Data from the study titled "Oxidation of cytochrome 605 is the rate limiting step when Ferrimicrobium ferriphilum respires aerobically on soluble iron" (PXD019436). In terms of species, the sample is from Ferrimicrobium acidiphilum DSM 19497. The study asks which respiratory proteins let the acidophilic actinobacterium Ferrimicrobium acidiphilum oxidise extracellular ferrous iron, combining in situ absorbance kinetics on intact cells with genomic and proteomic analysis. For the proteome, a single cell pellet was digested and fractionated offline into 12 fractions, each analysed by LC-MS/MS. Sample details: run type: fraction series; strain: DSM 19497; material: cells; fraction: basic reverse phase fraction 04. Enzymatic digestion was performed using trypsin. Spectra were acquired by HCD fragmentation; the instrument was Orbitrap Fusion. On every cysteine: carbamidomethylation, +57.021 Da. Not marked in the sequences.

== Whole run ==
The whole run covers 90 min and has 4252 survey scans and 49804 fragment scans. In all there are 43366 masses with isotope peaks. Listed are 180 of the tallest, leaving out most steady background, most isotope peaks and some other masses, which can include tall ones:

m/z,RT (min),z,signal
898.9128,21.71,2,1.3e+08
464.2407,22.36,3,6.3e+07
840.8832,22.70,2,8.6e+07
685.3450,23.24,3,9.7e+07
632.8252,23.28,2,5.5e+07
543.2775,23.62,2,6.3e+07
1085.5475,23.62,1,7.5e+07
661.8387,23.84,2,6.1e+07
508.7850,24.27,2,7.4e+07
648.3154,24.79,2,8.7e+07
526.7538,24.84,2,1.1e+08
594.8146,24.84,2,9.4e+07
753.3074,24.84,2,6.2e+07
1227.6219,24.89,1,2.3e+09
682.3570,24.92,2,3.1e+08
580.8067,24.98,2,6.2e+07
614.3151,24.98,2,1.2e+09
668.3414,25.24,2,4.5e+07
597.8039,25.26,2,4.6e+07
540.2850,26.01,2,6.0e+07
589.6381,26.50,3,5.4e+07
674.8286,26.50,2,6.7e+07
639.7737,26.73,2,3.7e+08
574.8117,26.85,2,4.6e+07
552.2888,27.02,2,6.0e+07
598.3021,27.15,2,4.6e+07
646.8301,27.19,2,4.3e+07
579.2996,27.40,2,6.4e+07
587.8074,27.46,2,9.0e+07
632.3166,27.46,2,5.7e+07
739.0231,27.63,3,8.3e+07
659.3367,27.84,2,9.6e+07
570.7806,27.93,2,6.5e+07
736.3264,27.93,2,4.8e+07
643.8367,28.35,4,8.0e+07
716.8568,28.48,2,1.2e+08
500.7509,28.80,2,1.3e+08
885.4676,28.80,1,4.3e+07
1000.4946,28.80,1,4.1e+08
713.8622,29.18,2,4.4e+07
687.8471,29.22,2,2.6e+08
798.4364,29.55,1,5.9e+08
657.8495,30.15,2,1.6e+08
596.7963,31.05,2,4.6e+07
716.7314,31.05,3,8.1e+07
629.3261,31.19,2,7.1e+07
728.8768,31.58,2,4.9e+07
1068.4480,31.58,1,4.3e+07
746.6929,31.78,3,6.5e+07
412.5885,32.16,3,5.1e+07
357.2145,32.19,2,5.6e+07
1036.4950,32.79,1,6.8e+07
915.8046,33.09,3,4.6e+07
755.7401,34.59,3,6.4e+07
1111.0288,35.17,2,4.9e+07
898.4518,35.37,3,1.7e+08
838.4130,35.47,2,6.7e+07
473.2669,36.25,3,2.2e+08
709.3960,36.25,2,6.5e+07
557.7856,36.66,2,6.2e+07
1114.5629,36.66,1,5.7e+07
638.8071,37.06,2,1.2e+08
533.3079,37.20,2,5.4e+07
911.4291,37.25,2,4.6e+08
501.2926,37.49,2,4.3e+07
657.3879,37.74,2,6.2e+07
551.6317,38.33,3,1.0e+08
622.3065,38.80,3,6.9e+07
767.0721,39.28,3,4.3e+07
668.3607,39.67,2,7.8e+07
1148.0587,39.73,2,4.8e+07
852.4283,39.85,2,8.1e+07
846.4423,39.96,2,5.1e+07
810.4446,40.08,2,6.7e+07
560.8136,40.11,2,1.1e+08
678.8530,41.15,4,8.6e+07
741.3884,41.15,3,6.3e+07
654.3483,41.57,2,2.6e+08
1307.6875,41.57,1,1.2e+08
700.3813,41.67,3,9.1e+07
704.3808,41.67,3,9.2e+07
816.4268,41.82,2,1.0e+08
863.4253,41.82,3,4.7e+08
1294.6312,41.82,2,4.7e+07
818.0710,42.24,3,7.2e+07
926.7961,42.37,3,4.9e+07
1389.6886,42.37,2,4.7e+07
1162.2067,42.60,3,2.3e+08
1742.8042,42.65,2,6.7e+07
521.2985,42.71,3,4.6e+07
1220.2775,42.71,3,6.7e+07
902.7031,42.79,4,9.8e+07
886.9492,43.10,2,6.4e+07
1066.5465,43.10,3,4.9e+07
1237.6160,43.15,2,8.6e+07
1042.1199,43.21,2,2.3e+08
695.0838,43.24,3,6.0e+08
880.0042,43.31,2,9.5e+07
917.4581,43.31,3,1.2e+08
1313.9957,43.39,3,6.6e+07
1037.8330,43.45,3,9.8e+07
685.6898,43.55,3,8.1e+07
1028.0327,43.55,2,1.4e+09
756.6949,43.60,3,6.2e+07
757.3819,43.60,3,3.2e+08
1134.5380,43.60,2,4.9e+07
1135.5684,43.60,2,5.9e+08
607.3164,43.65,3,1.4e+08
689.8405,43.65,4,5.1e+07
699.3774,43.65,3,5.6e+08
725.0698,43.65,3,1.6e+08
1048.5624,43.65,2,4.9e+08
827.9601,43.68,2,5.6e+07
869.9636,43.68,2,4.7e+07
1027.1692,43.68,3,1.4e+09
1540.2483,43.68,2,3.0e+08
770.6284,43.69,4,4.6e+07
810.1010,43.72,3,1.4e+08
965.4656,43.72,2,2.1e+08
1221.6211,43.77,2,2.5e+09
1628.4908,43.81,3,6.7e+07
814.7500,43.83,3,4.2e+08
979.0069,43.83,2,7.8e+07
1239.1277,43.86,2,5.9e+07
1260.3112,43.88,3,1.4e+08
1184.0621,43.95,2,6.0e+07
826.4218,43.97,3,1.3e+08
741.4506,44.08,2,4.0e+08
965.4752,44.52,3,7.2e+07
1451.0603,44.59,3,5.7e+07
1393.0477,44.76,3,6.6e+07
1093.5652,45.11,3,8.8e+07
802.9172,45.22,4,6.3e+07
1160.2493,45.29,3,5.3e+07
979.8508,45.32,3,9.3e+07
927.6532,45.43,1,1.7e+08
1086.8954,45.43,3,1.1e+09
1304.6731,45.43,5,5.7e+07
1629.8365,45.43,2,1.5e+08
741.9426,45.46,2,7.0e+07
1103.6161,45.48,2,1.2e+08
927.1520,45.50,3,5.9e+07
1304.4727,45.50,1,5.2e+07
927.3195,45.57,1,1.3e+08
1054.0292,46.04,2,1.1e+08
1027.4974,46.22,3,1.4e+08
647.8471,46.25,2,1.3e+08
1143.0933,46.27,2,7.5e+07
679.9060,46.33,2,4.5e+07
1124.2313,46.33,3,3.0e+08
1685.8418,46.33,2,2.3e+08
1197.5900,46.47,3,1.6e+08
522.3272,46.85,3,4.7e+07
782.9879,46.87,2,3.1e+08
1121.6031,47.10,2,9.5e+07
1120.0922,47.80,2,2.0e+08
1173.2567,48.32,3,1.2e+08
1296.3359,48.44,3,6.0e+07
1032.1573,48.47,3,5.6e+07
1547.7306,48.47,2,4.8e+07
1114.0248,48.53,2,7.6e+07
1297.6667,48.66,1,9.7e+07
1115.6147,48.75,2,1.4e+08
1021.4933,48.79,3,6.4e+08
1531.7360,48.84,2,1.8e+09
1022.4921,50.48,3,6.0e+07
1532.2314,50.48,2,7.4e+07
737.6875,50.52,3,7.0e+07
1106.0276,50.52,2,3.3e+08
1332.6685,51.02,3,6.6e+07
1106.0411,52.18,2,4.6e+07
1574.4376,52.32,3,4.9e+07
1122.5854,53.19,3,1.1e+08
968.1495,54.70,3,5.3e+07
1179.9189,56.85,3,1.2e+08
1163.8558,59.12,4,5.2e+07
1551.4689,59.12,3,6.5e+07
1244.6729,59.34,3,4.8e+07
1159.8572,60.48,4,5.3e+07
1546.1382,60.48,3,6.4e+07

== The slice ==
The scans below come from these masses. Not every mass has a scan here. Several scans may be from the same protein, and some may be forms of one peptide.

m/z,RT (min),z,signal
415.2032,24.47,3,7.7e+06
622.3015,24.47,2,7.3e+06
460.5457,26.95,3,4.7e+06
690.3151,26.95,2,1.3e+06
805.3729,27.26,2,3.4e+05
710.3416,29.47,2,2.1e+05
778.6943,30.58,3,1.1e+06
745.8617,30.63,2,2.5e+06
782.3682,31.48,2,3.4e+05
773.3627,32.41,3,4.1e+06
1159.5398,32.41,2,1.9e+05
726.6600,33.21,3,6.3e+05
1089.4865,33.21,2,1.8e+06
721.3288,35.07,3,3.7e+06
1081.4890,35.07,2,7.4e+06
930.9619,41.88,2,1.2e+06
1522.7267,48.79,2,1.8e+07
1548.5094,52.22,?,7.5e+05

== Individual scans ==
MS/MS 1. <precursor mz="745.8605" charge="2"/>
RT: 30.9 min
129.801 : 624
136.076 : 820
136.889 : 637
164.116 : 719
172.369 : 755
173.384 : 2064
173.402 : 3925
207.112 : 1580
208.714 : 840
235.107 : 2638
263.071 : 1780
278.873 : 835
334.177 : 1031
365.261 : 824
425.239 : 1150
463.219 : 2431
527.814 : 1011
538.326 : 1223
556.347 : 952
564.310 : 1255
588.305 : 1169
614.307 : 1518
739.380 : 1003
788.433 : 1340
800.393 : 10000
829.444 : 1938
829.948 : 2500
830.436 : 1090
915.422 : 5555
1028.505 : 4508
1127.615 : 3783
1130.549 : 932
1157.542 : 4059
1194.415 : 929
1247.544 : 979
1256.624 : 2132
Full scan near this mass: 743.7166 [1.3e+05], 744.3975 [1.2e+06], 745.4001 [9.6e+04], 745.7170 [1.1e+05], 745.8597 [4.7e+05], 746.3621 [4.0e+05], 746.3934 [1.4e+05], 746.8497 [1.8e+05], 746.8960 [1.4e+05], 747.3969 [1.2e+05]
Leading candidate: AYVEIDPDNGEIR (confidence 0.99)
Fragment matches:
129.801 : 624 (?)
136.076 : 820 (Y immonium)
136.889 : 637 (?)
164.116 : 719 (?)
172.369 : 755 (?)
173.384 : 2064 (?)
173.402 : 3925 (?)
207.112 : 1580 (a2)
208.714 : 840 (?)
235.107 : 2638 (b2)
263.071 : 1780 (?)
278.873 : 835 (?)
334.177 : 1031 (b3)
365.261 : 824 (?)
425.239 : 1150 (?)
463.219 : 2431 (b4)
527.814 : 1011 (?)
538.326 : 1223 (?)
556.347 : 952 (?)
564.310 : 1255 (?)
588.305 : 1169 (y5)
614.307 : 1518 (?)
739.380 : 1003 (?)
788.433 : 1340 (?)
800.393 : 10000 (y7)
829.444 : 1938 (?)
829.948 : 2500 (?)
830.436 : 1090 (?)
915.422 : 5555 (y8)
1028.505 : 4508 (y9)
1127.615 : 3783 (?)
1130.549 : 932 (?)
1157.542 : 4059 (y10)
1194.415 : 929 (?)
1247.544 : 979 (?)
1256.624 : 2132 (y11)

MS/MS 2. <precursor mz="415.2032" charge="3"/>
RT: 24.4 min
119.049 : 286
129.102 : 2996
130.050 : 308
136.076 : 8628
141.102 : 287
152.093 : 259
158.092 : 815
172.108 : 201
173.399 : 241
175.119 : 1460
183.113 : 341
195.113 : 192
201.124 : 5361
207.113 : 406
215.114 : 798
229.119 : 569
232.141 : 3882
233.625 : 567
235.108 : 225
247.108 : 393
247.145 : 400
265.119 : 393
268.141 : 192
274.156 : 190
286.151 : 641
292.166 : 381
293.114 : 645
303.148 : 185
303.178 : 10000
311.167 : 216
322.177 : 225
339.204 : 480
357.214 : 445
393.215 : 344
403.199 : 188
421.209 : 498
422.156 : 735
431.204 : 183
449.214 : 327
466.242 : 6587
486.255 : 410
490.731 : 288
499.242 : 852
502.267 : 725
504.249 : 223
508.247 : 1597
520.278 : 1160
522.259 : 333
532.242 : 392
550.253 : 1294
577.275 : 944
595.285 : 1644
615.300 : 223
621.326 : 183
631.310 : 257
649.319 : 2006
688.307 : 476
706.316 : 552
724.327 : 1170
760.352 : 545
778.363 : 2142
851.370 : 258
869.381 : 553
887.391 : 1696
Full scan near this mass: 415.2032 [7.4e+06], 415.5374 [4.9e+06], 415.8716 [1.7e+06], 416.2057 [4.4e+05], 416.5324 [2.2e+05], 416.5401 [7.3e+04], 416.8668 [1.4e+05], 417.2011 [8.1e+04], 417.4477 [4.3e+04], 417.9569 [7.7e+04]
Leading candidate: DLKYEEYAGR (confidence 0.99)
Fragment matches:
119.049 : 286 (?)
129.102 : 2996 (?)
130.050 : 308 (?)
136.076 : 8628 (Y immonium)
141.102 : 287 (?)
152.093 : 259 (y3++)
158.092 : 815 (y1-NH3)
172.108 : 201 (?)
173.399 : 241 (?)
175.119 : 1460 (y1)
183.113 : 341 (?)
195.113 : 192 (?)
201.124 : 5361 (a2)
207.113 : 406 (internal-YA-CO)
215.114 : 798 (y2-NH3)
229.119 : 569 (b2)
232.141 : 3882 (y2)
233.625 : 567 (y4++)
235.108 : 225 (internal-YA)
247.108 : 393 (?)
247.145 : 400 (?)
265.119 : 393 (internal-YE-CO)
268.141 : 192 (?)
274.156 : 190 (?)
286.151 : 641 (y3-NH3)
292.166 : 381 (internal-KY)
293.114 : 645 (internal-YE)
303.148 : 185 (?)
303.178 : 10000 (y3)
311.167 : 216 (?)
322.177 : 225 (?)
339.204 : 480 (b3-H2O)
357.214 : 445 (b3)
393.215 : 344 (?)
403.199 : 188 (internal-KYE-H2O)
421.209 : 498 (internal-KYE)
422.156 : 735 (internal-YEE)
431.204 : 183 (?)
449.214 : 327 (y4-NH3)
466.242 : 6587 (y4)
486.255 : 410 (?)
490.731 : 288 (?)
499.242 : 852 (y8-H2O++)
502.267 : 725 (b4-H2O)
504.249 : 223 (?)
508.247 : 1597 (y8++)
520.278 : 1160 (b4)
522.259 : 333 (?)
532.242 : 392 (?)
550.253 : 1294 (internal-KYEE)
577.275 : 944 (y5-H2O)
595.285 : 1644 (y5)
615.300 : 223 (?)
621.326 : 183 (a5)
631.310 : 257 (b5-H2O)
649.319 : 2006 (b5)
688.307 : 476 (?)
706.316 : 552 (y6-H2O)
724.327 : 1170 (y6)
760.352 : 545 (b6-H2O)
778.363 : 2142 (b6)
851.370 : 258 (?)
869.381 : 553 (y7-H2O)
887.391 : 1696 (y7)

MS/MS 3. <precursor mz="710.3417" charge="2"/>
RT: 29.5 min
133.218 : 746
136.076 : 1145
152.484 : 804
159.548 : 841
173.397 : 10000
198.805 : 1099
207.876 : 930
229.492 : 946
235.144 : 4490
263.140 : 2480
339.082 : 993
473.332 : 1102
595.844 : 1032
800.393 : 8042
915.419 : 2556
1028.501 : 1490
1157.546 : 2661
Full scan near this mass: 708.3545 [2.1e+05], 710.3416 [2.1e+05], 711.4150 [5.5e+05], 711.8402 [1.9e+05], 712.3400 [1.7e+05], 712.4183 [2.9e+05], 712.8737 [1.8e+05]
Against scan 1, the neutral mass is about 71.04 Da lighter. Recurring here: that scan's y7, y8, y9 and y10. Shifted by that mass: scan 1's b3 to 263.14 (b2 here).
Leading candidate: YVEIDPDNGEIR (confidence 0.90)
Fragment matches:
133.218 : 746 (?)
136.076 : 1145 (Y immonium)
152.484 : 804 (?)
159.548 : 841 (?)
173.397 : 10000 (?)
198.805 : 1099 (?)
207.876 : 930 (?)
229.492 : 946 (?)
235.144 : 4490 (a2)
263.140 : 2480 (b2)
339.082 : 993 (?)
473.332 : 1102 (?)
595.844 : 1032 (?)
800.393 : 8042 (y7)
915.419 : 2556 (y8)
1028.501 : 1490 (y9)
1157.546 : 2661 (y10)

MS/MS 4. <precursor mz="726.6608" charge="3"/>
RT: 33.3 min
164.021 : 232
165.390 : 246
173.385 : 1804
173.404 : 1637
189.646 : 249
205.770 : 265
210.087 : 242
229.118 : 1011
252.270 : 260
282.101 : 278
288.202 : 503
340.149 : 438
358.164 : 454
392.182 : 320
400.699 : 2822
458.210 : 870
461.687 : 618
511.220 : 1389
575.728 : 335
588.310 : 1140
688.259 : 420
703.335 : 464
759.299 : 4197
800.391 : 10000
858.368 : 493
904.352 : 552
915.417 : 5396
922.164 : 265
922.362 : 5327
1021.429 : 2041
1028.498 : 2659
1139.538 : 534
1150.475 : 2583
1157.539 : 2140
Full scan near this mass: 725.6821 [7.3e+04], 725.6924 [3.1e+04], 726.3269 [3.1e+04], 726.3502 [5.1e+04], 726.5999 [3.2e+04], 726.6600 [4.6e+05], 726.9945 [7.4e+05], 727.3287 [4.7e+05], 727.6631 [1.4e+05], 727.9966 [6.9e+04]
Against scan 1, the neutral mass is about 687.25 Da heavier. The peaks in common include that scan's y5, y7, y8, y9 and y10. Shifted by that mass: scan 1's b2 to 922.36 (b9 here), b3 to 1021.43 (b10 here), b4 to 1150.48 (b11 here).
Leading candidate: M(ox)PGAADEAYVEIDPDNGEIR (confidence 0.98)
Fragment matches:
164.021 : 232 (?)
165.390 : 246 (?)
173.385 : 1804 (?)
173.404 : 1637 (?)
189.646 : 249 (?)
205.770 : 265 (?)
210.087 : 242 (?)
229.118 : 1011 (internal-VE)
252.270 : 260 (?)
282.101 : 278 (?)
288.202 : 503 (y2)
340.149 : 438 (internal-EID-H2O)
358.164 : 454 (internal-EID)
392.182 : 320 (y7-NH3++)
400.699 : 2822 (y7++)
458.210 : 870 (y8++)
461.687 : 618 (?)
511.220 : 1389 (?)
575.728 : 335 (?)
588.310 : 1140 (y5)
688.259 : 420 (b7)
703.335 : 464 (y6)
759.299 : 4197 (b8)
800.391 : 10000 (y7)
858.368 : 493 (b9-CH4SO)
904.352 : 552 (b9-H2O)
915.417 : 5396 (y8)
922.164 : 265 (?)
922.362 : 5327 (b9)
1021.429 : 2041 (b10)
1028.498 : 2659 (y9)
1139.538 : 534 (y10-H2O)
1150.475 : 2583 (b11)
1157.539 : 2140 (y10)

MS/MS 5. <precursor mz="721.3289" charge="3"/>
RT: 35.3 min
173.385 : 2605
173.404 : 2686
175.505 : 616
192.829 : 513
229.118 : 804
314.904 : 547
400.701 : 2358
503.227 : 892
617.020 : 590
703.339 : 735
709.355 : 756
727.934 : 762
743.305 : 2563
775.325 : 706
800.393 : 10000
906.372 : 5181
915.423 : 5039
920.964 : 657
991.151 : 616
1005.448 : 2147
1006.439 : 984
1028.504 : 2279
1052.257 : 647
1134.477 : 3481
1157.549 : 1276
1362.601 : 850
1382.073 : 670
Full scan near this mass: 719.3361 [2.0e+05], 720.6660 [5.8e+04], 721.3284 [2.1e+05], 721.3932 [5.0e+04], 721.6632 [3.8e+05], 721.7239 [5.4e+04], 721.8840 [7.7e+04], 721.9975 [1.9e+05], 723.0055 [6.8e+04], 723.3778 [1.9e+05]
Against scan 4, the neutral mass is about 16.00 Da lighter. Recurring here: that scan's y6, y7, y7++, y8, y9 and y10. Moved by the same mass: scan 4's b8 to 743.31, b9 to 906.37, b10 to 1005.45, b11 to 1134.48.
Leading candidate: MPGAADEAYVEIDPDNGEIR (confidence 0.90)
Fragment matches:
173.385 : 2605 (?)
173.404 : 2686 (?)
175.505 : 616 (?)
192.829 : 513 (?)
229.118 : 804 (internal-VE)
314.904 : 547 (?)
400.701 : 2358 (y7++)
503.227 : 892 (?)
617.020 : 590 (?)
703.339 : 735 (y6)
709.355 : 756 (?)
727.934 : 762 (?)
743.305 : 2563 (b8)
775.325 : 706 (?)
800.393 : 10000 (y7)
906.372 : 5181 (b9)
915.423 : 5039 (y8)
920.964 : 657 (?)
991.151 : 616 (?)
1005.448 : 2147 (b10)
1006.439 : 984 (?)
1028.504 : 2279 (y9)
1052.257 : 647 (?)
1134.477 : 3481 (b11)
1157.549 : 1276 (y10)
1362.601 : 850 (b13)
1382.073 : 670 (?)

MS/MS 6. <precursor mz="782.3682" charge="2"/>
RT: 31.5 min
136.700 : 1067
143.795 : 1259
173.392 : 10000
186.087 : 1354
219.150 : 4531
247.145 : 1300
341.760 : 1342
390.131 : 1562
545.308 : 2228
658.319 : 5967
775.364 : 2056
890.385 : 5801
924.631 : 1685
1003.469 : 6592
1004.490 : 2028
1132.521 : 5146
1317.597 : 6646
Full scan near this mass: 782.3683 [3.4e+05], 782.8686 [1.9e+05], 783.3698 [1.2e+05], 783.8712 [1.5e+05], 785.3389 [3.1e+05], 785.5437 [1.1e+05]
Leading candidate: VFGQELDDDGN(deam)VVR (confidence 0.85) / something unlisted (confidence 0.15)
Fragment matches:
136.700 : 1067 (?)
143.795 : 1259 (?)
173.392 : 10000 (?)
186.087 : 1354 (internal-GQ)
219.150 : 4531 (a2)
247.145 : 1300 (b2)
341.760 : 1342 (?)
390.131 : 1562 (?)
545.308 : 2228 (y5)
658.319 : 5967 (?)
775.364 : 2056 (y7)
890.385 : 5801 (y8)
924.631 : 1685 (?)
1003.469 : 6592 (y9)
1004.490 : 2028 (?)
1132.521 : 5146 (y10)
1317.597 : 6646 (y12)

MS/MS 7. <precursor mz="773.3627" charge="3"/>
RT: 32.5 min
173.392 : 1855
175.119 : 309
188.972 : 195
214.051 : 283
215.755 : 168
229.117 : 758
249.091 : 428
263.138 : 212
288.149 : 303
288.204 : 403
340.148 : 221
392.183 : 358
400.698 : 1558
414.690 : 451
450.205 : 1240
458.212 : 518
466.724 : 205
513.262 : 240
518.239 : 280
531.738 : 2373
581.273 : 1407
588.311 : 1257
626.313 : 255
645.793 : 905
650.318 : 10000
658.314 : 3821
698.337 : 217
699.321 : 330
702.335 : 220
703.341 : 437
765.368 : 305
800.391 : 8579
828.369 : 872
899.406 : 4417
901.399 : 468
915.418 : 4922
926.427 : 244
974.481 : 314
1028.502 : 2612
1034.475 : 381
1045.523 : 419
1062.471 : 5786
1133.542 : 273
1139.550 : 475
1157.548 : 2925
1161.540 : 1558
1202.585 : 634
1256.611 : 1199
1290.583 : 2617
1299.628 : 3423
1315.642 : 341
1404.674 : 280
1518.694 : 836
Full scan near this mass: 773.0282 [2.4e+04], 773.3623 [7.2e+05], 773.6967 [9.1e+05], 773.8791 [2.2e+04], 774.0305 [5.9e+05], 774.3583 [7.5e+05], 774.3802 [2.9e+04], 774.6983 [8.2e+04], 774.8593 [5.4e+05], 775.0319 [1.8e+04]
Against scan 5, the neutral mass is about 156.10 Da heavier. Shared peaks include that scan's y6, y7, y7++, y8, y9 and y10. Moved by the same mass: that scan's b8 to 899.41 (b9 here), b9 to 1062.47 (b10 here), b10 to 1161.54 (b11 here), b11 to 1290.58 (b12 here), b13 to 1518.69 (b14 here).
Leading candidate: RMPGAADEAYVEIDPDNGEIR (confidence 0.99)
Fragment matches:
173.392 : 1855 (?)
175.119 : 309 (y1)
188.972 : 195 (?)
214.051 : 283 (?)
215.755 : 168 (?)
229.117 : 758 (internal-VE)
249.091 : 428 (?)
263.138 : 212 (internal-YV)
288.149 : 303 (b2)
288.204 : 403 (y2)
340.148 : 221 (?)
392.183 : 358 (y7-NH3++)
400.698 : 1558 (y7++)
414.690 : 451 (b8++)
450.205 : 1240 (b9++)
458.212 : 518 (y8++)
466.724 : 205 (?)
513.262 : 240 (b5)
518.239 : 280 (?)
531.738 : 2373 (b10++)
581.273 : 1407 (b11++)
588.311 : 1257 (y5)
626.313 : 255 (?)
645.793 : 905 (b12++)
650.318 : 10000 (?)
658.314 : 3821 (?)
698.337 : 217 (?)
699.321 : 330 (b7)
702.335 : 220 (b13++)
703.341 : 437 (y6)
765.368 : 305 (?)
800.391 : 8579 (y7)
828.369 : 872 (b8)
899.406 : 4417 (b9)
901.399 : 468 (?)
915.418 : 4922 (y8)
926.427 : 244 (?)
974.481 : 314 (?)
1028.502 : 2612 (y9)
1034.475 : 381 (a10)
1045.523 : 419 (?)
1062.471 : 5786 (b10)
1133.542 : 273 (a11)
1139.550 : 475 (?)
1157.548 : 2925 (y10)
1161.540 : 1558 (b11)
1202.585 : 634 (?)
1256.611 : 1199 (y11)
1290.583 : 2617 (b12)
1299.628 : 3423 (?)
1315.642 : 341 (?)
1404.674 : 280 (?)
1518.694 : 836 (b14)

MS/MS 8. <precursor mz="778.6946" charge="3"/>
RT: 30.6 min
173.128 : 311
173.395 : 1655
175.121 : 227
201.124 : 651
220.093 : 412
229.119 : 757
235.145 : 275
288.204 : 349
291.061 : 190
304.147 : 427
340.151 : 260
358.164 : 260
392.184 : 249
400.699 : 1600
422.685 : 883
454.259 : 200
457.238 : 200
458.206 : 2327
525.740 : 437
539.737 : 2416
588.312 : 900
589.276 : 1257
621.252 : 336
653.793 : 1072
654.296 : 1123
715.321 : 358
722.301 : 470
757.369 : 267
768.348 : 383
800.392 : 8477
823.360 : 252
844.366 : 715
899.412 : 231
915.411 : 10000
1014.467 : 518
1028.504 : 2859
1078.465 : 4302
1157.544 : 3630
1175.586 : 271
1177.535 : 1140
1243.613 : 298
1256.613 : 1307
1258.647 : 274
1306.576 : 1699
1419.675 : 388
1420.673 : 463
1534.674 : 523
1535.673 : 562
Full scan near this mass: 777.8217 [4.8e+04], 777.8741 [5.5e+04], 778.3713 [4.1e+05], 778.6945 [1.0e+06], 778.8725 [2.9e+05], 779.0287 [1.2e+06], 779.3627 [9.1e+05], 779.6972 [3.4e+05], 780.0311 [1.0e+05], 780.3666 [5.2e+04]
Relative to scan 7, the neutral mass is about 16.00 Da heavier. Shared peaks include that scan's y1, y2, y5, y7, y7++, y9, y10 and y11. Shifted by that mass, divided by the ion's charge: scan 7's b2 to 304.15, b7 to 715.32, b8 to 844.37, b8++ to 422.69, b9 to 915.41.
Leading candidate: RM(ox)PGAADEAYVEIDPDNGEIR (confidence 0.99)
Fragment matches:
173.128 : 311 (?)
173.395 : 1655 (?)
175.121 : 227 (y1)
201.124 : 651 (internal-VE-CO)
220.093 : 412 (?)
229.119 : 757 (internal-VE)
235.145 : 275 (?)
288.204 : 349 (y2)
291.061 : 190 (?)
304.147 : 427 (b2)
340.151 : 260 (?)
358.164 : 260 (b7++)
392.184 : 249 (y7-NH3++)
400.699 : 1600 (y7++)
422.685 : 883 (b8++)
454.259 : 200 (?)
457.238 : 200 (y4-NH3)
458.206 : 2327 (b9++)
525.740 : 437 (?)
539.737 : 2416 (b10++)
588.312 : 900 (y5)
589.276 : 1257 (b11++)
621.252 : 336 (?)
653.793 : 1072 (b12++)
654.296 : 1123 (b12++ 13C)
715.321 : 358 (b7)
722.301 : 470 (?)
757.369 : 267 (precursor-CH4SO+++)
768.348 : 383 (?)
800.392 : 8477 (y7)
823.360 : 252 (?)
844.366 : 715 (b8)
899.412 : 231 (?)
915.411 : 10000 (b9)
1014.467 : 518 (b10-CH4SO)
1028.504 : 2859 (y9)
1078.465 : 4302 (b10)
1157.544 : 3630 (y10)
1175.586 : 271 (?)
1177.535 : 1140 (b11)
1243.613 : 298 (?)
1256.613 : 1307 (y11)
1258.647 : 274 (?)
1306.576 : 1699 (b12)
1419.675 : 388 (b13)
1420.673 : 463 (b13 13C)
1534.674 : 523 (b14)
1535.673 : 562 (b14 13C)

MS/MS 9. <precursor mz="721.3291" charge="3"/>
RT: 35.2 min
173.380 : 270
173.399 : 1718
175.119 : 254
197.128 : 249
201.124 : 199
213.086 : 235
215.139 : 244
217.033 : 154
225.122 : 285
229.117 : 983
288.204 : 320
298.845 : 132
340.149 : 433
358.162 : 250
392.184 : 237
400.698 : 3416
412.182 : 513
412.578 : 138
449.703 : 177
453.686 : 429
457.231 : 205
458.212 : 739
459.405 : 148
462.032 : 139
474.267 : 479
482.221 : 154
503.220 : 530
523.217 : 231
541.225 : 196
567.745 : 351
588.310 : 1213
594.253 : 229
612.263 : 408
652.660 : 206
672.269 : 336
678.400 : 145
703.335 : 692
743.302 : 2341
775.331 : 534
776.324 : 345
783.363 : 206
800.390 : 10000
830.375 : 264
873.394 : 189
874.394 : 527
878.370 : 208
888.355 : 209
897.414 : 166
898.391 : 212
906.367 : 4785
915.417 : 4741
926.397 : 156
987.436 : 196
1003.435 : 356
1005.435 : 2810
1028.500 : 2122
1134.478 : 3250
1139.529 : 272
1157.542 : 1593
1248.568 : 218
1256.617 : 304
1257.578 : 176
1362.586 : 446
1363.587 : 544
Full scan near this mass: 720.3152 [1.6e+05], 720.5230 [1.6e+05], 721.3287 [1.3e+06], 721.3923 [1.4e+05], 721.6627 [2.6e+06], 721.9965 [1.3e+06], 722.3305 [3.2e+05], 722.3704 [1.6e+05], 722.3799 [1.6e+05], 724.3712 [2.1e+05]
The same precursor as scan 5 and at about the same time. Recurring here: scan 5's b11, b13, y6, y7, y7++, y8, y9 and y10.
Leading candidate: MPGAADEAYVEIDPDNGEIR (confidence 0.99)
Fragment matches:
173.380 : 270 (?)
173.399 : 1718 (?)
175.119 : 254 (y1)
197.128 : 249 (?)
201.124 : 199 (internal-VE-CO)
213.086 : 235 (internal-DP)
215.139 : 244 (?)
217.033 : 154 (?)
225.122 : 285 (?)
229.117 : 983 (internal-VE)
288.204 : 320 (y2)
298.845 : 132 (?)
340.149 : 433 (internal-EID-H2O)
358.162 : 250 (internal-EID)
392.184 : 237 (y7-NH3++)
400.698 : 3416 (y7++)
412.182 : 513 (internal-PGAAD)
412.578 : 138 (?)
449.703 : 177 (y8-NH3++)
453.686 : 429 (?)
457.231 : 205 (internal-VEID)
458.212 : 739 (y8++)
459.405 : 148 (?)
462.032 : 139 (?)
474.267 : 479 (y4)
482.221 : 154 (?)
503.220 : 530 (?)
523.217 : 231 (?)
541.225 : 196 (internal-PGAADE)
567.745 : 351 (?)
588.310 : 1213 (y5)
594.253 : 229 (?)
612.263 : 408 (?)
652.660 : 206 (?)
672.269 : 336 (b7)
678.400 : 145 (?)
703.335 : 692 (y6)
743.302 : 2341 (b8)
775.331 : 534 (?)
776.324 : 345 (?)
783.363 : 206 (y7-NH3)
800.390 : 10000 (y7)
830.375 : 264 (?)
873.394 : 189 (?)
874.394 : 527 (?)
878.370 : 208 (a9)
888.355 : 209 (b9-H2O)
897.414 : 166 (y8-H2O)
898.391 : 212 (y8-NH3)
906.367 : 4785 (b9)
915.417 : 4741 (y8)
926.397 : 156 (?)
987.436 : 196 (?)
1003.435 : 356 (?)
1005.435 : 2810 (b10)
1028.500 : 2122 (y9)
1134.478 : 3250 (b11)
1139.529 : 272 (y10-H2O)
1157.542 : 1593 (y10)
1248.568 : 218 (?)
1256.617 : 304 (y11)
1257.578 : 176 (?)
1362.586 : 446 (b13)
1363.587 : 544 (b13 13C)

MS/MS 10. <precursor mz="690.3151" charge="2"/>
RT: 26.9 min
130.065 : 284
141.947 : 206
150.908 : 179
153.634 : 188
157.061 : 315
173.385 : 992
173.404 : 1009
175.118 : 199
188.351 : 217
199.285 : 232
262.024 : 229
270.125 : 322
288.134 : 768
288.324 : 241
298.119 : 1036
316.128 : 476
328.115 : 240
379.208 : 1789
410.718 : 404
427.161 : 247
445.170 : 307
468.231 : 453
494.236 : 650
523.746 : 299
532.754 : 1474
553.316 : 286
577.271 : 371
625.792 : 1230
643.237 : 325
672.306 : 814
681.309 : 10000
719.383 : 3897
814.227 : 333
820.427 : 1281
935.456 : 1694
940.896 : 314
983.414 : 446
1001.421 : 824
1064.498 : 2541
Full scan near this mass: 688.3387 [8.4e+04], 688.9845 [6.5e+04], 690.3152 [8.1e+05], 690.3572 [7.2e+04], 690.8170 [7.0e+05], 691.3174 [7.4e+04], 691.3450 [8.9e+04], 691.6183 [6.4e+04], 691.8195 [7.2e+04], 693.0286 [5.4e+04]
Leading candidate: EWEDTPKDFGR (confidence 0.99)
Fragment matches:
130.065 : 284 (?)
141.947 : 206 (?)
150.908 : 179 (?)
153.634 : 188 (?)
157.061 : 315 (?)
173.385 : 992 (?)
173.404 : 1009 (?)
175.118 : 199 (y1)
188.351 : 217 (?)
199.285 : 232 (?)
262.024 : 229 (?)
270.125 : 322 (?)
288.134 : 768 (a2)
288.324 : 241 (?)
298.119 : 1036 (b2-H2O)
316.128 : 476 (b2)
328.115 : 240 (?)
379.208 : 1789 (y3)
410.718 : 404 (y7++)
427.161 : 247 (b3-H2O)
445.170 : 307 (b3)
468.231 : 453 (y8++)
494.236 : 650 (y4)
523.746 : 299 (y9-H2O++)
532.754 : 1474 (y9++)
553.316 : 286 (?)
577.271 : 371 (?)
625.792 : 1230 (y10++)
643.237 : 325 (b5-H2O)
672.306 : 814 (?)
681.309 : 10000 (precursor-H2O++)
719.383 : 3897 (y6)
814.227 : 333 (?)
820.427 : 1281 (y7)
935.456 : 1694 (y8)
940.896 : 314 (?)
983.414 : 446 (b8-H2O)
1001.421 : 824 (b8)
1064.498 : 2541 (y9)

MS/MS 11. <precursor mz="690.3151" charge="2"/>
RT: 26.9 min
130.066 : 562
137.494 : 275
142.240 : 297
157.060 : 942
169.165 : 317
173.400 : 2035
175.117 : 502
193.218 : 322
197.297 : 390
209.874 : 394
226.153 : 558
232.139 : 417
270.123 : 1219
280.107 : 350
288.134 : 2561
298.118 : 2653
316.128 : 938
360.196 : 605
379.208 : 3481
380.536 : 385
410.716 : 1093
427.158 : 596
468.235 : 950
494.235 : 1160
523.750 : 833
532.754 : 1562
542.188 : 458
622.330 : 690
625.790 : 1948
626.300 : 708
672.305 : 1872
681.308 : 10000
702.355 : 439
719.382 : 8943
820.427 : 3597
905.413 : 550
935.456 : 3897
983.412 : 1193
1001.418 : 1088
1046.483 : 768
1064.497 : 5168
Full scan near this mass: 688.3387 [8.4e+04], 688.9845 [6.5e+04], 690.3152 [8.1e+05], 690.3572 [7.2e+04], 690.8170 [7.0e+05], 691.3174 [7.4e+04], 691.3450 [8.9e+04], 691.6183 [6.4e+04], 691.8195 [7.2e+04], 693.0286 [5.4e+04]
The same precursor as scan 10 and at about the same time. Recurring here: scan 10's y6, y7, y7++, y8, y8++, y9, y9++ and y10++.
Leading candidate: EWEDTPKDFGR (confidence 0.99)
Fragment matches:
130.066 : 562 (?)
137.494 : 275 (?)
142.240 : 297 (?)
157.060 : 942 (?)
169.165 : 317 (?)
173.400 : 2035 (?)
175.117 : 502 (y1)
193.218 : 322 (?)
197.297 : 390 (?)
209.874 : 394 (?)
226.153 : 558 (internal-PK)
232.139 : 417 (y2)
270.123 : 1219 (?)
280.107 : 350 (?)
288.134 : 2561 (a2)
298.118 : 2653 (b2-H2O)
316.128 : 938 (b2)
360.196 : 605 (y6++)
379.208 : 3481 (y3)
380.536 : 385 (?)
410.716 : 1093 (y7++)
427.158 : 596 (b3-H2O)
468.235 : 950 (y8++)
494.235 : 1160 (y4)
523.750 : 833 (y9-H2O++)
532.754 : 1562 (y9++)
542.188 : 458 (b4-H2O)
622.330 : 690 (y5)
625.790 : 1948 (y10++)
626.300 : 708 (?)
672.305 : 1872 (?)
681.308 : 10000 (precursor-H2O++)
702.355 : 439 (y6-NH3)
719.382 : 8943 (y6)
820.427 : 3597 (y7)
905.413 : 550 (?)
935.456 : 3897 (y8)
983.412 : 1193 (b8-H2O)
1001.418 : 1088 (b8)
1046.483 : 768 (y9-H2O)
1064.497 : 5168 (y9)

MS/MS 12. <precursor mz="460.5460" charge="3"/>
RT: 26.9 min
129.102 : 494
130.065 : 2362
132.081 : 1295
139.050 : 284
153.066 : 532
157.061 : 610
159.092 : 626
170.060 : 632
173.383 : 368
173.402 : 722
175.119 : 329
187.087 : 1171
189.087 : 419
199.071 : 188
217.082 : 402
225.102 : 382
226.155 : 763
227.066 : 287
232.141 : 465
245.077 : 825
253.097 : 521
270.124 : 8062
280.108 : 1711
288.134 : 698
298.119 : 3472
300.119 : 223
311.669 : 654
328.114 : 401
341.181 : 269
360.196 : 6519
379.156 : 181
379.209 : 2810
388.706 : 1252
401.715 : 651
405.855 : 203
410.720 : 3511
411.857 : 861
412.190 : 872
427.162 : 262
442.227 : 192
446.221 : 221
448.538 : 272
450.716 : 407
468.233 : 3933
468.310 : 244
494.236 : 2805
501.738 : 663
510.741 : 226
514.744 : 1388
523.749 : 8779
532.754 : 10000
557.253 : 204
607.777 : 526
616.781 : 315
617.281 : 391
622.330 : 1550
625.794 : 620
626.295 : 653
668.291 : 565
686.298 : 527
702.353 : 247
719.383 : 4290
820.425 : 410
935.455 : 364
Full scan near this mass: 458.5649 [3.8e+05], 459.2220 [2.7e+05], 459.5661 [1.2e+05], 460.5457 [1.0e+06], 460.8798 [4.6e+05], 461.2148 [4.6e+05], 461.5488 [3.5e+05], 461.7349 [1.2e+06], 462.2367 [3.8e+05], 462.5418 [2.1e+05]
The same neutral mass as scan 10, at another charge and at about the same time. Shared peaks include that scan's y4, y6, y7, y7++, y8, y8++, y9++ and y10++.
Leading candidate: EWEDTPKDFGR (confidence 0.99)
Fragment matches:
129.102 : 494 (?)
130.065 : 2362 (?)
132.081 : 1295 (?)
139.050 : 284 (?)
153.066 : 532 (?)
157.061 : 610 (?)
159.092 : 626 (W immonium)
170.060 : 632 (?)
173.383 : 368 (?)
173.402 : 722 (?)
175.119 : 329 (y1)
187.087 : 1171 (?)
189.087 : 419 (internal-DT-CO)
199.071 : 188 (internal-DT-H2O)
217.082 : 402 (internal-DT)
225.102 : 382 (?)
226.155 : 763 (internal-PK)
227.066 : 287 (internal-ED-H2O)
232.141 : 465 (y2)
245.077 : 825 (internal-ED)
253.097 : 521 (?)
270.124 : 8062 (?)
280.108 : 1711 (?)
288.134 : 698 (a2)
298.119 : 3472 (b2-H2O)
300.119 : 223 (?)
311.669 : 654 (y5++)
328.114 : 401 (?)
341.181 : 269 (internal-PKD)
360.196 : 6519 (y6++)
379.156 : 181 (?)
379.209 : 2810 (y3)
388.706 : 1252 (?)
401.715 : 651 (y7-H2O++)
405.855 : 203 (?)
410.720 : 3511 (y7++)
411.857 : 861 (?)
412.190 : 872 (?)
427.162 : 262 (b3-H2O)
442.227 : 192 (internal-DTPK)
446.221 : 221 (?)
448.538 : 272 (?)
450.716 : 407 (?)
468.233 : 3933 (y8++)
468.310 : 244 (?)
494.236 : 2805 (y4)
501.738 : 663 (?)
510.741 : 226 (?)
514.744 : 1388 (?)
523.749 : 8779 (y9-H2O++)
532.754 : 10000 (y9++)
557.253 : 204 (?)
607.777 : 526 (?)
616.781 : 315 (?)
617.281 : 391 (y10-NH3++)
622.330 : 1550 (y5)
625.794 : 620 (y10++)
626.295 : 653 (y10++ 13C)
668.291 : 565 (?)
686.298 : 527 (?)
702.353 : 247 (y6-NH3)
719.383 : 4290 (y6)
820.425 : 410 (y7)
935.455 : 364 (y8)

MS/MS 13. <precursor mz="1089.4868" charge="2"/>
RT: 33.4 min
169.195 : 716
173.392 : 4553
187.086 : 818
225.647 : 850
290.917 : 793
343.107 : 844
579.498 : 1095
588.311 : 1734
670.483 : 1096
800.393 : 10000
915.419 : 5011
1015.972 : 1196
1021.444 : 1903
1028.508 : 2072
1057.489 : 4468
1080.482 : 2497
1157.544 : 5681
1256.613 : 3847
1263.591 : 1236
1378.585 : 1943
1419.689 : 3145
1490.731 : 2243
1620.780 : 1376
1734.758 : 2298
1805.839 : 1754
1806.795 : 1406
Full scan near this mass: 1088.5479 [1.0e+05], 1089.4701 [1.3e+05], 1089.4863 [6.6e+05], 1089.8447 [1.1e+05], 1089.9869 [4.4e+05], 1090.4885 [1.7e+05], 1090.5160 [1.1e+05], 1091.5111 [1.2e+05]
The same neutral mass as scan 4, in a different charge state and at about the same time. The peaks in common include that scan's b10, y5, y7, y8, y9 and y10.
Leading candidate: M(ox)PGAADEAYVEIDPDNGEIR (confidence 0.99)
Fragment matches:
169.195 : 716 (?)
173.392 : 4553 (?)
187.086 : 818 (?)
225.647 : 850 (?)
290.917 : 793 (?)
343.107 : 844 (?)
579.498 : 1095 (?)
588.311 : 1734 (y5)
670.483 : 1096 (?)
800.393 : 10000 (y7)
915.419 : 5011 (y8)
1015.972 : 1196 (y19++)
1021.444 : 1903 (b10)
1028.508 : 2072 (y9)
1057.489 : 4468 (precursor-CH4SO++)
1080.482 : 2497 (precursor-H2O++)
1157.544 : 5681 (y10)
1256.613 : 3847 (y11)
1263.591 : 1236 (?)
1378.585 : 1943 (b13)
1419.689 : 3145 (y12)
1490.731 : 2243 (y13)
1620.780 : 1376 (?)
1734.758 : 2298 (y15)
1805.839 : 1754 (y16)
1806.795 : 1406 (?)

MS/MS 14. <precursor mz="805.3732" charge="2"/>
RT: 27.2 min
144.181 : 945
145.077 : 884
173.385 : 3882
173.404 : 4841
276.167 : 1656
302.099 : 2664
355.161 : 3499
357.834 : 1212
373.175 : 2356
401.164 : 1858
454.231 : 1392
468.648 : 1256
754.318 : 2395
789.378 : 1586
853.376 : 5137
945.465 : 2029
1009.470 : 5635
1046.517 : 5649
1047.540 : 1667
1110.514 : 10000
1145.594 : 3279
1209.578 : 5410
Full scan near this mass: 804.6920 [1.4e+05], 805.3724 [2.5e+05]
Leading candidate: EGDVVTGVVSQ(deam)M(ox)DTR (confidence 0.95)
Fragment matches:
144.181 : 945 (?)
145.077 : 884 (?)
173.385 : 3882 (?)
173.404 : 4841 (?)
276.167 : 1656 (y2)
302.099 : 2664 (b3)
355.161 : 3499 (?)
357.834 : 1212 (?)
373.175 : 2356 (a4)
401.164 : 1858 (b4)
454.231 : 1392 (?)
468.648 : 1256 (?)
754.318 : 2395 (y6)
789.378 : 1586 (y7-CH4SO)
853.376 : 5137 (y7)
945.465 : 2029 (y9-CH4SO)
1009.470 : 5635 (y9)
1046.517 : 5649 (y10-CH4SO)
1047.540 : 1667 (?)
1110.514 : 10000 (y10)
1145.594 : 3279 (?)
1209.578 : 5410 (y11)

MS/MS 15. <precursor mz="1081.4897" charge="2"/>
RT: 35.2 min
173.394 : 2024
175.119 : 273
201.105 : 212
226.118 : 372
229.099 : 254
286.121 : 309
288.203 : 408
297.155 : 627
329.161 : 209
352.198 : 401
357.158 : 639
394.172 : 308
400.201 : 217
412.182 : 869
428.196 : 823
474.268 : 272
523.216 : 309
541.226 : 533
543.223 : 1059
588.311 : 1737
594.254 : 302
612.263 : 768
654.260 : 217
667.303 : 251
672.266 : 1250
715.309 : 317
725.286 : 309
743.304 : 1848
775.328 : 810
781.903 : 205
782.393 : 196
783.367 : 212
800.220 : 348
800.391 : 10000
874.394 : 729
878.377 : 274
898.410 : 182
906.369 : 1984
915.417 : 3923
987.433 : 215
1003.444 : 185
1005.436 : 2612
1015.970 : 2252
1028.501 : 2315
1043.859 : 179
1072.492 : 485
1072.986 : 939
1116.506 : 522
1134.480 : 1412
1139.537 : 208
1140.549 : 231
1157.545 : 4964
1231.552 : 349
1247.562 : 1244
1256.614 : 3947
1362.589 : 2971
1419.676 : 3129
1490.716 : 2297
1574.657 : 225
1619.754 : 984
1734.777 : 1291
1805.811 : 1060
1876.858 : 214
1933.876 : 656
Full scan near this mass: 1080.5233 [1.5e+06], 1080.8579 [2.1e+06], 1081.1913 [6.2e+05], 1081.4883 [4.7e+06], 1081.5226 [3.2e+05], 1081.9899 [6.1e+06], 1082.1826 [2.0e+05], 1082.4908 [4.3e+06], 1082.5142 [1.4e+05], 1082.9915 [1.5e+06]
Same neutral mass as scan 5, in a different charge state and at about the same time. Recurring here: scan 5's b9, b10, b11, b13, y7, y8, y9 and y10.
Leading candidate: MPGAADEAYVEIDPDNGEIR (confidence 0.99)
Fragment matches:
173.394 : 2024 (?)
175.119 : 273 (y1)
201.105 : 212 (a2)
226.118 : 372 (internal-PGA)
229.099 : 254 (b2)
286.121 : 309 (b3)
288.203 : 408 (y2)
297.155 : 627 (internal-PGAA)
329.161 : 209 (?)
352.198 : 401 (?)
357.158 : 639 (b4)
394.172 : 308 (?)
400.201 : 217 (a5)
412.182 : 869 (internal-PGAAD)
428.196 : 823 (b5)
474.268 : 272 (y4)
523.216 : 309 (?)
541.226 : 533 (internal-PGAADE)
543.223 : 1059 (b6)
588.311 : 1737 (y5)
594.254 : 302 (?)
612.263 : 768 (?)
654.260 : 217 (b7-H2O)
667.303 : 251 (?)
672.266 : 1250 (b7)
715.309 : 317 (a8)
725.286 : 309 (b8-H2O)
743.304 : 1848 (b8)
775.328 : 810 (?)
781.903 : 205 (?)
782.393 : 196 (?)
783.367 : 212 (y7-NH3)
800.220 : 348 (?)
800.391 : 10000 (y7)
874.394 : 729 (?)
878.377 : 274 (a9)
898.410 : 182 (?)
906.369 : 1984 (b9)
915.417 : 3923 (y8)
987.433 : 215 (b10-H2O)
1003.444 : 185 (?)
1005.436 : 2612 (b10)
1015.970 : 2252 (y19++)
1028.501 : 2315 (y9)
1043.859 : 179 (?)
1072.492 : 485 (precursor-H2O++)
1072.986 : 939 (precursor-NH3++)
1116.506 : 522 (?)
1134.480 : 1412 (b11)
1139.537 : 208 (y10-H2O)
1140.549 : 231 (y10-H2O 13C)
1157.545 : 4964 (y10)
1231.552 : 349 (?)
1247.562 : 1244 (b12)
1256.614 : 3947 (y11)
1362.589 : 2971 (b13)
1419.676 : 3129 (y12)
1490.716 : 2297 (y13)
1574.657 : 225 (b15)
1619.754 : 984 (y14)
1734.777 : 1291 (y15)
1805.811 : 1060 (y16)
1876.858 : 214 (y17)
1933.876 : 656 (y18)

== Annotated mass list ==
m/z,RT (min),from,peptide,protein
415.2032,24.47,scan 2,DLKYEEYAGR,nusA
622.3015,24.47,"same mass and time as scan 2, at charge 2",DLKYEEYAGR,nusA
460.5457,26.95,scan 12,EWEDTPKDFGR,nusA
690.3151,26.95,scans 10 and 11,EWEDTPKDFGR,nusA
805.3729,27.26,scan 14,EGDVVTGVVSQ(deam)M(ox)DTR,nusA
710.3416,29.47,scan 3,YVEIDPDNGEIR,nusA
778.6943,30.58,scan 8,RM(ox)PGAADEAYVEIDPDNGEIR,nusA
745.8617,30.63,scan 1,AYVEIDPDNGEIR,nusA
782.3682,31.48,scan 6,VFGQELDDDGN(deam)VVR,nusA
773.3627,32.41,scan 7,RMPGAADEAYVEIDPDNGEIR,nusA
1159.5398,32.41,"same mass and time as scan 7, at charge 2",RMPGAADEAYVEIDPDNGEIR,nusA
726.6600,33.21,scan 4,M(ox)PGAADEAYVEIDPDNGEIR,nusA
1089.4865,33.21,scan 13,M(ox)PGAADEAYVEIDPDNGEIR,nusA
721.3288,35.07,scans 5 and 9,MPGAADEAYVEIDPDNGEIR,nusA
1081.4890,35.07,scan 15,MPGAADEAYVEIDPDNGEIR,nusA
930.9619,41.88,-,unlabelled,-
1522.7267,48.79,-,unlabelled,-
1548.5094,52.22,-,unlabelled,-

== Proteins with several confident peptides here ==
- Scans 1, 2, 3, 4, 5, 6, 7, 8, 9, 10, 11, 12, 13, 14 and 15: 8 peptides of Transcription termination/antitermination protein NusA (nusA, A0A0D8FWS4). These scans cover residues 40-85 and 105-129 of its 387 residues.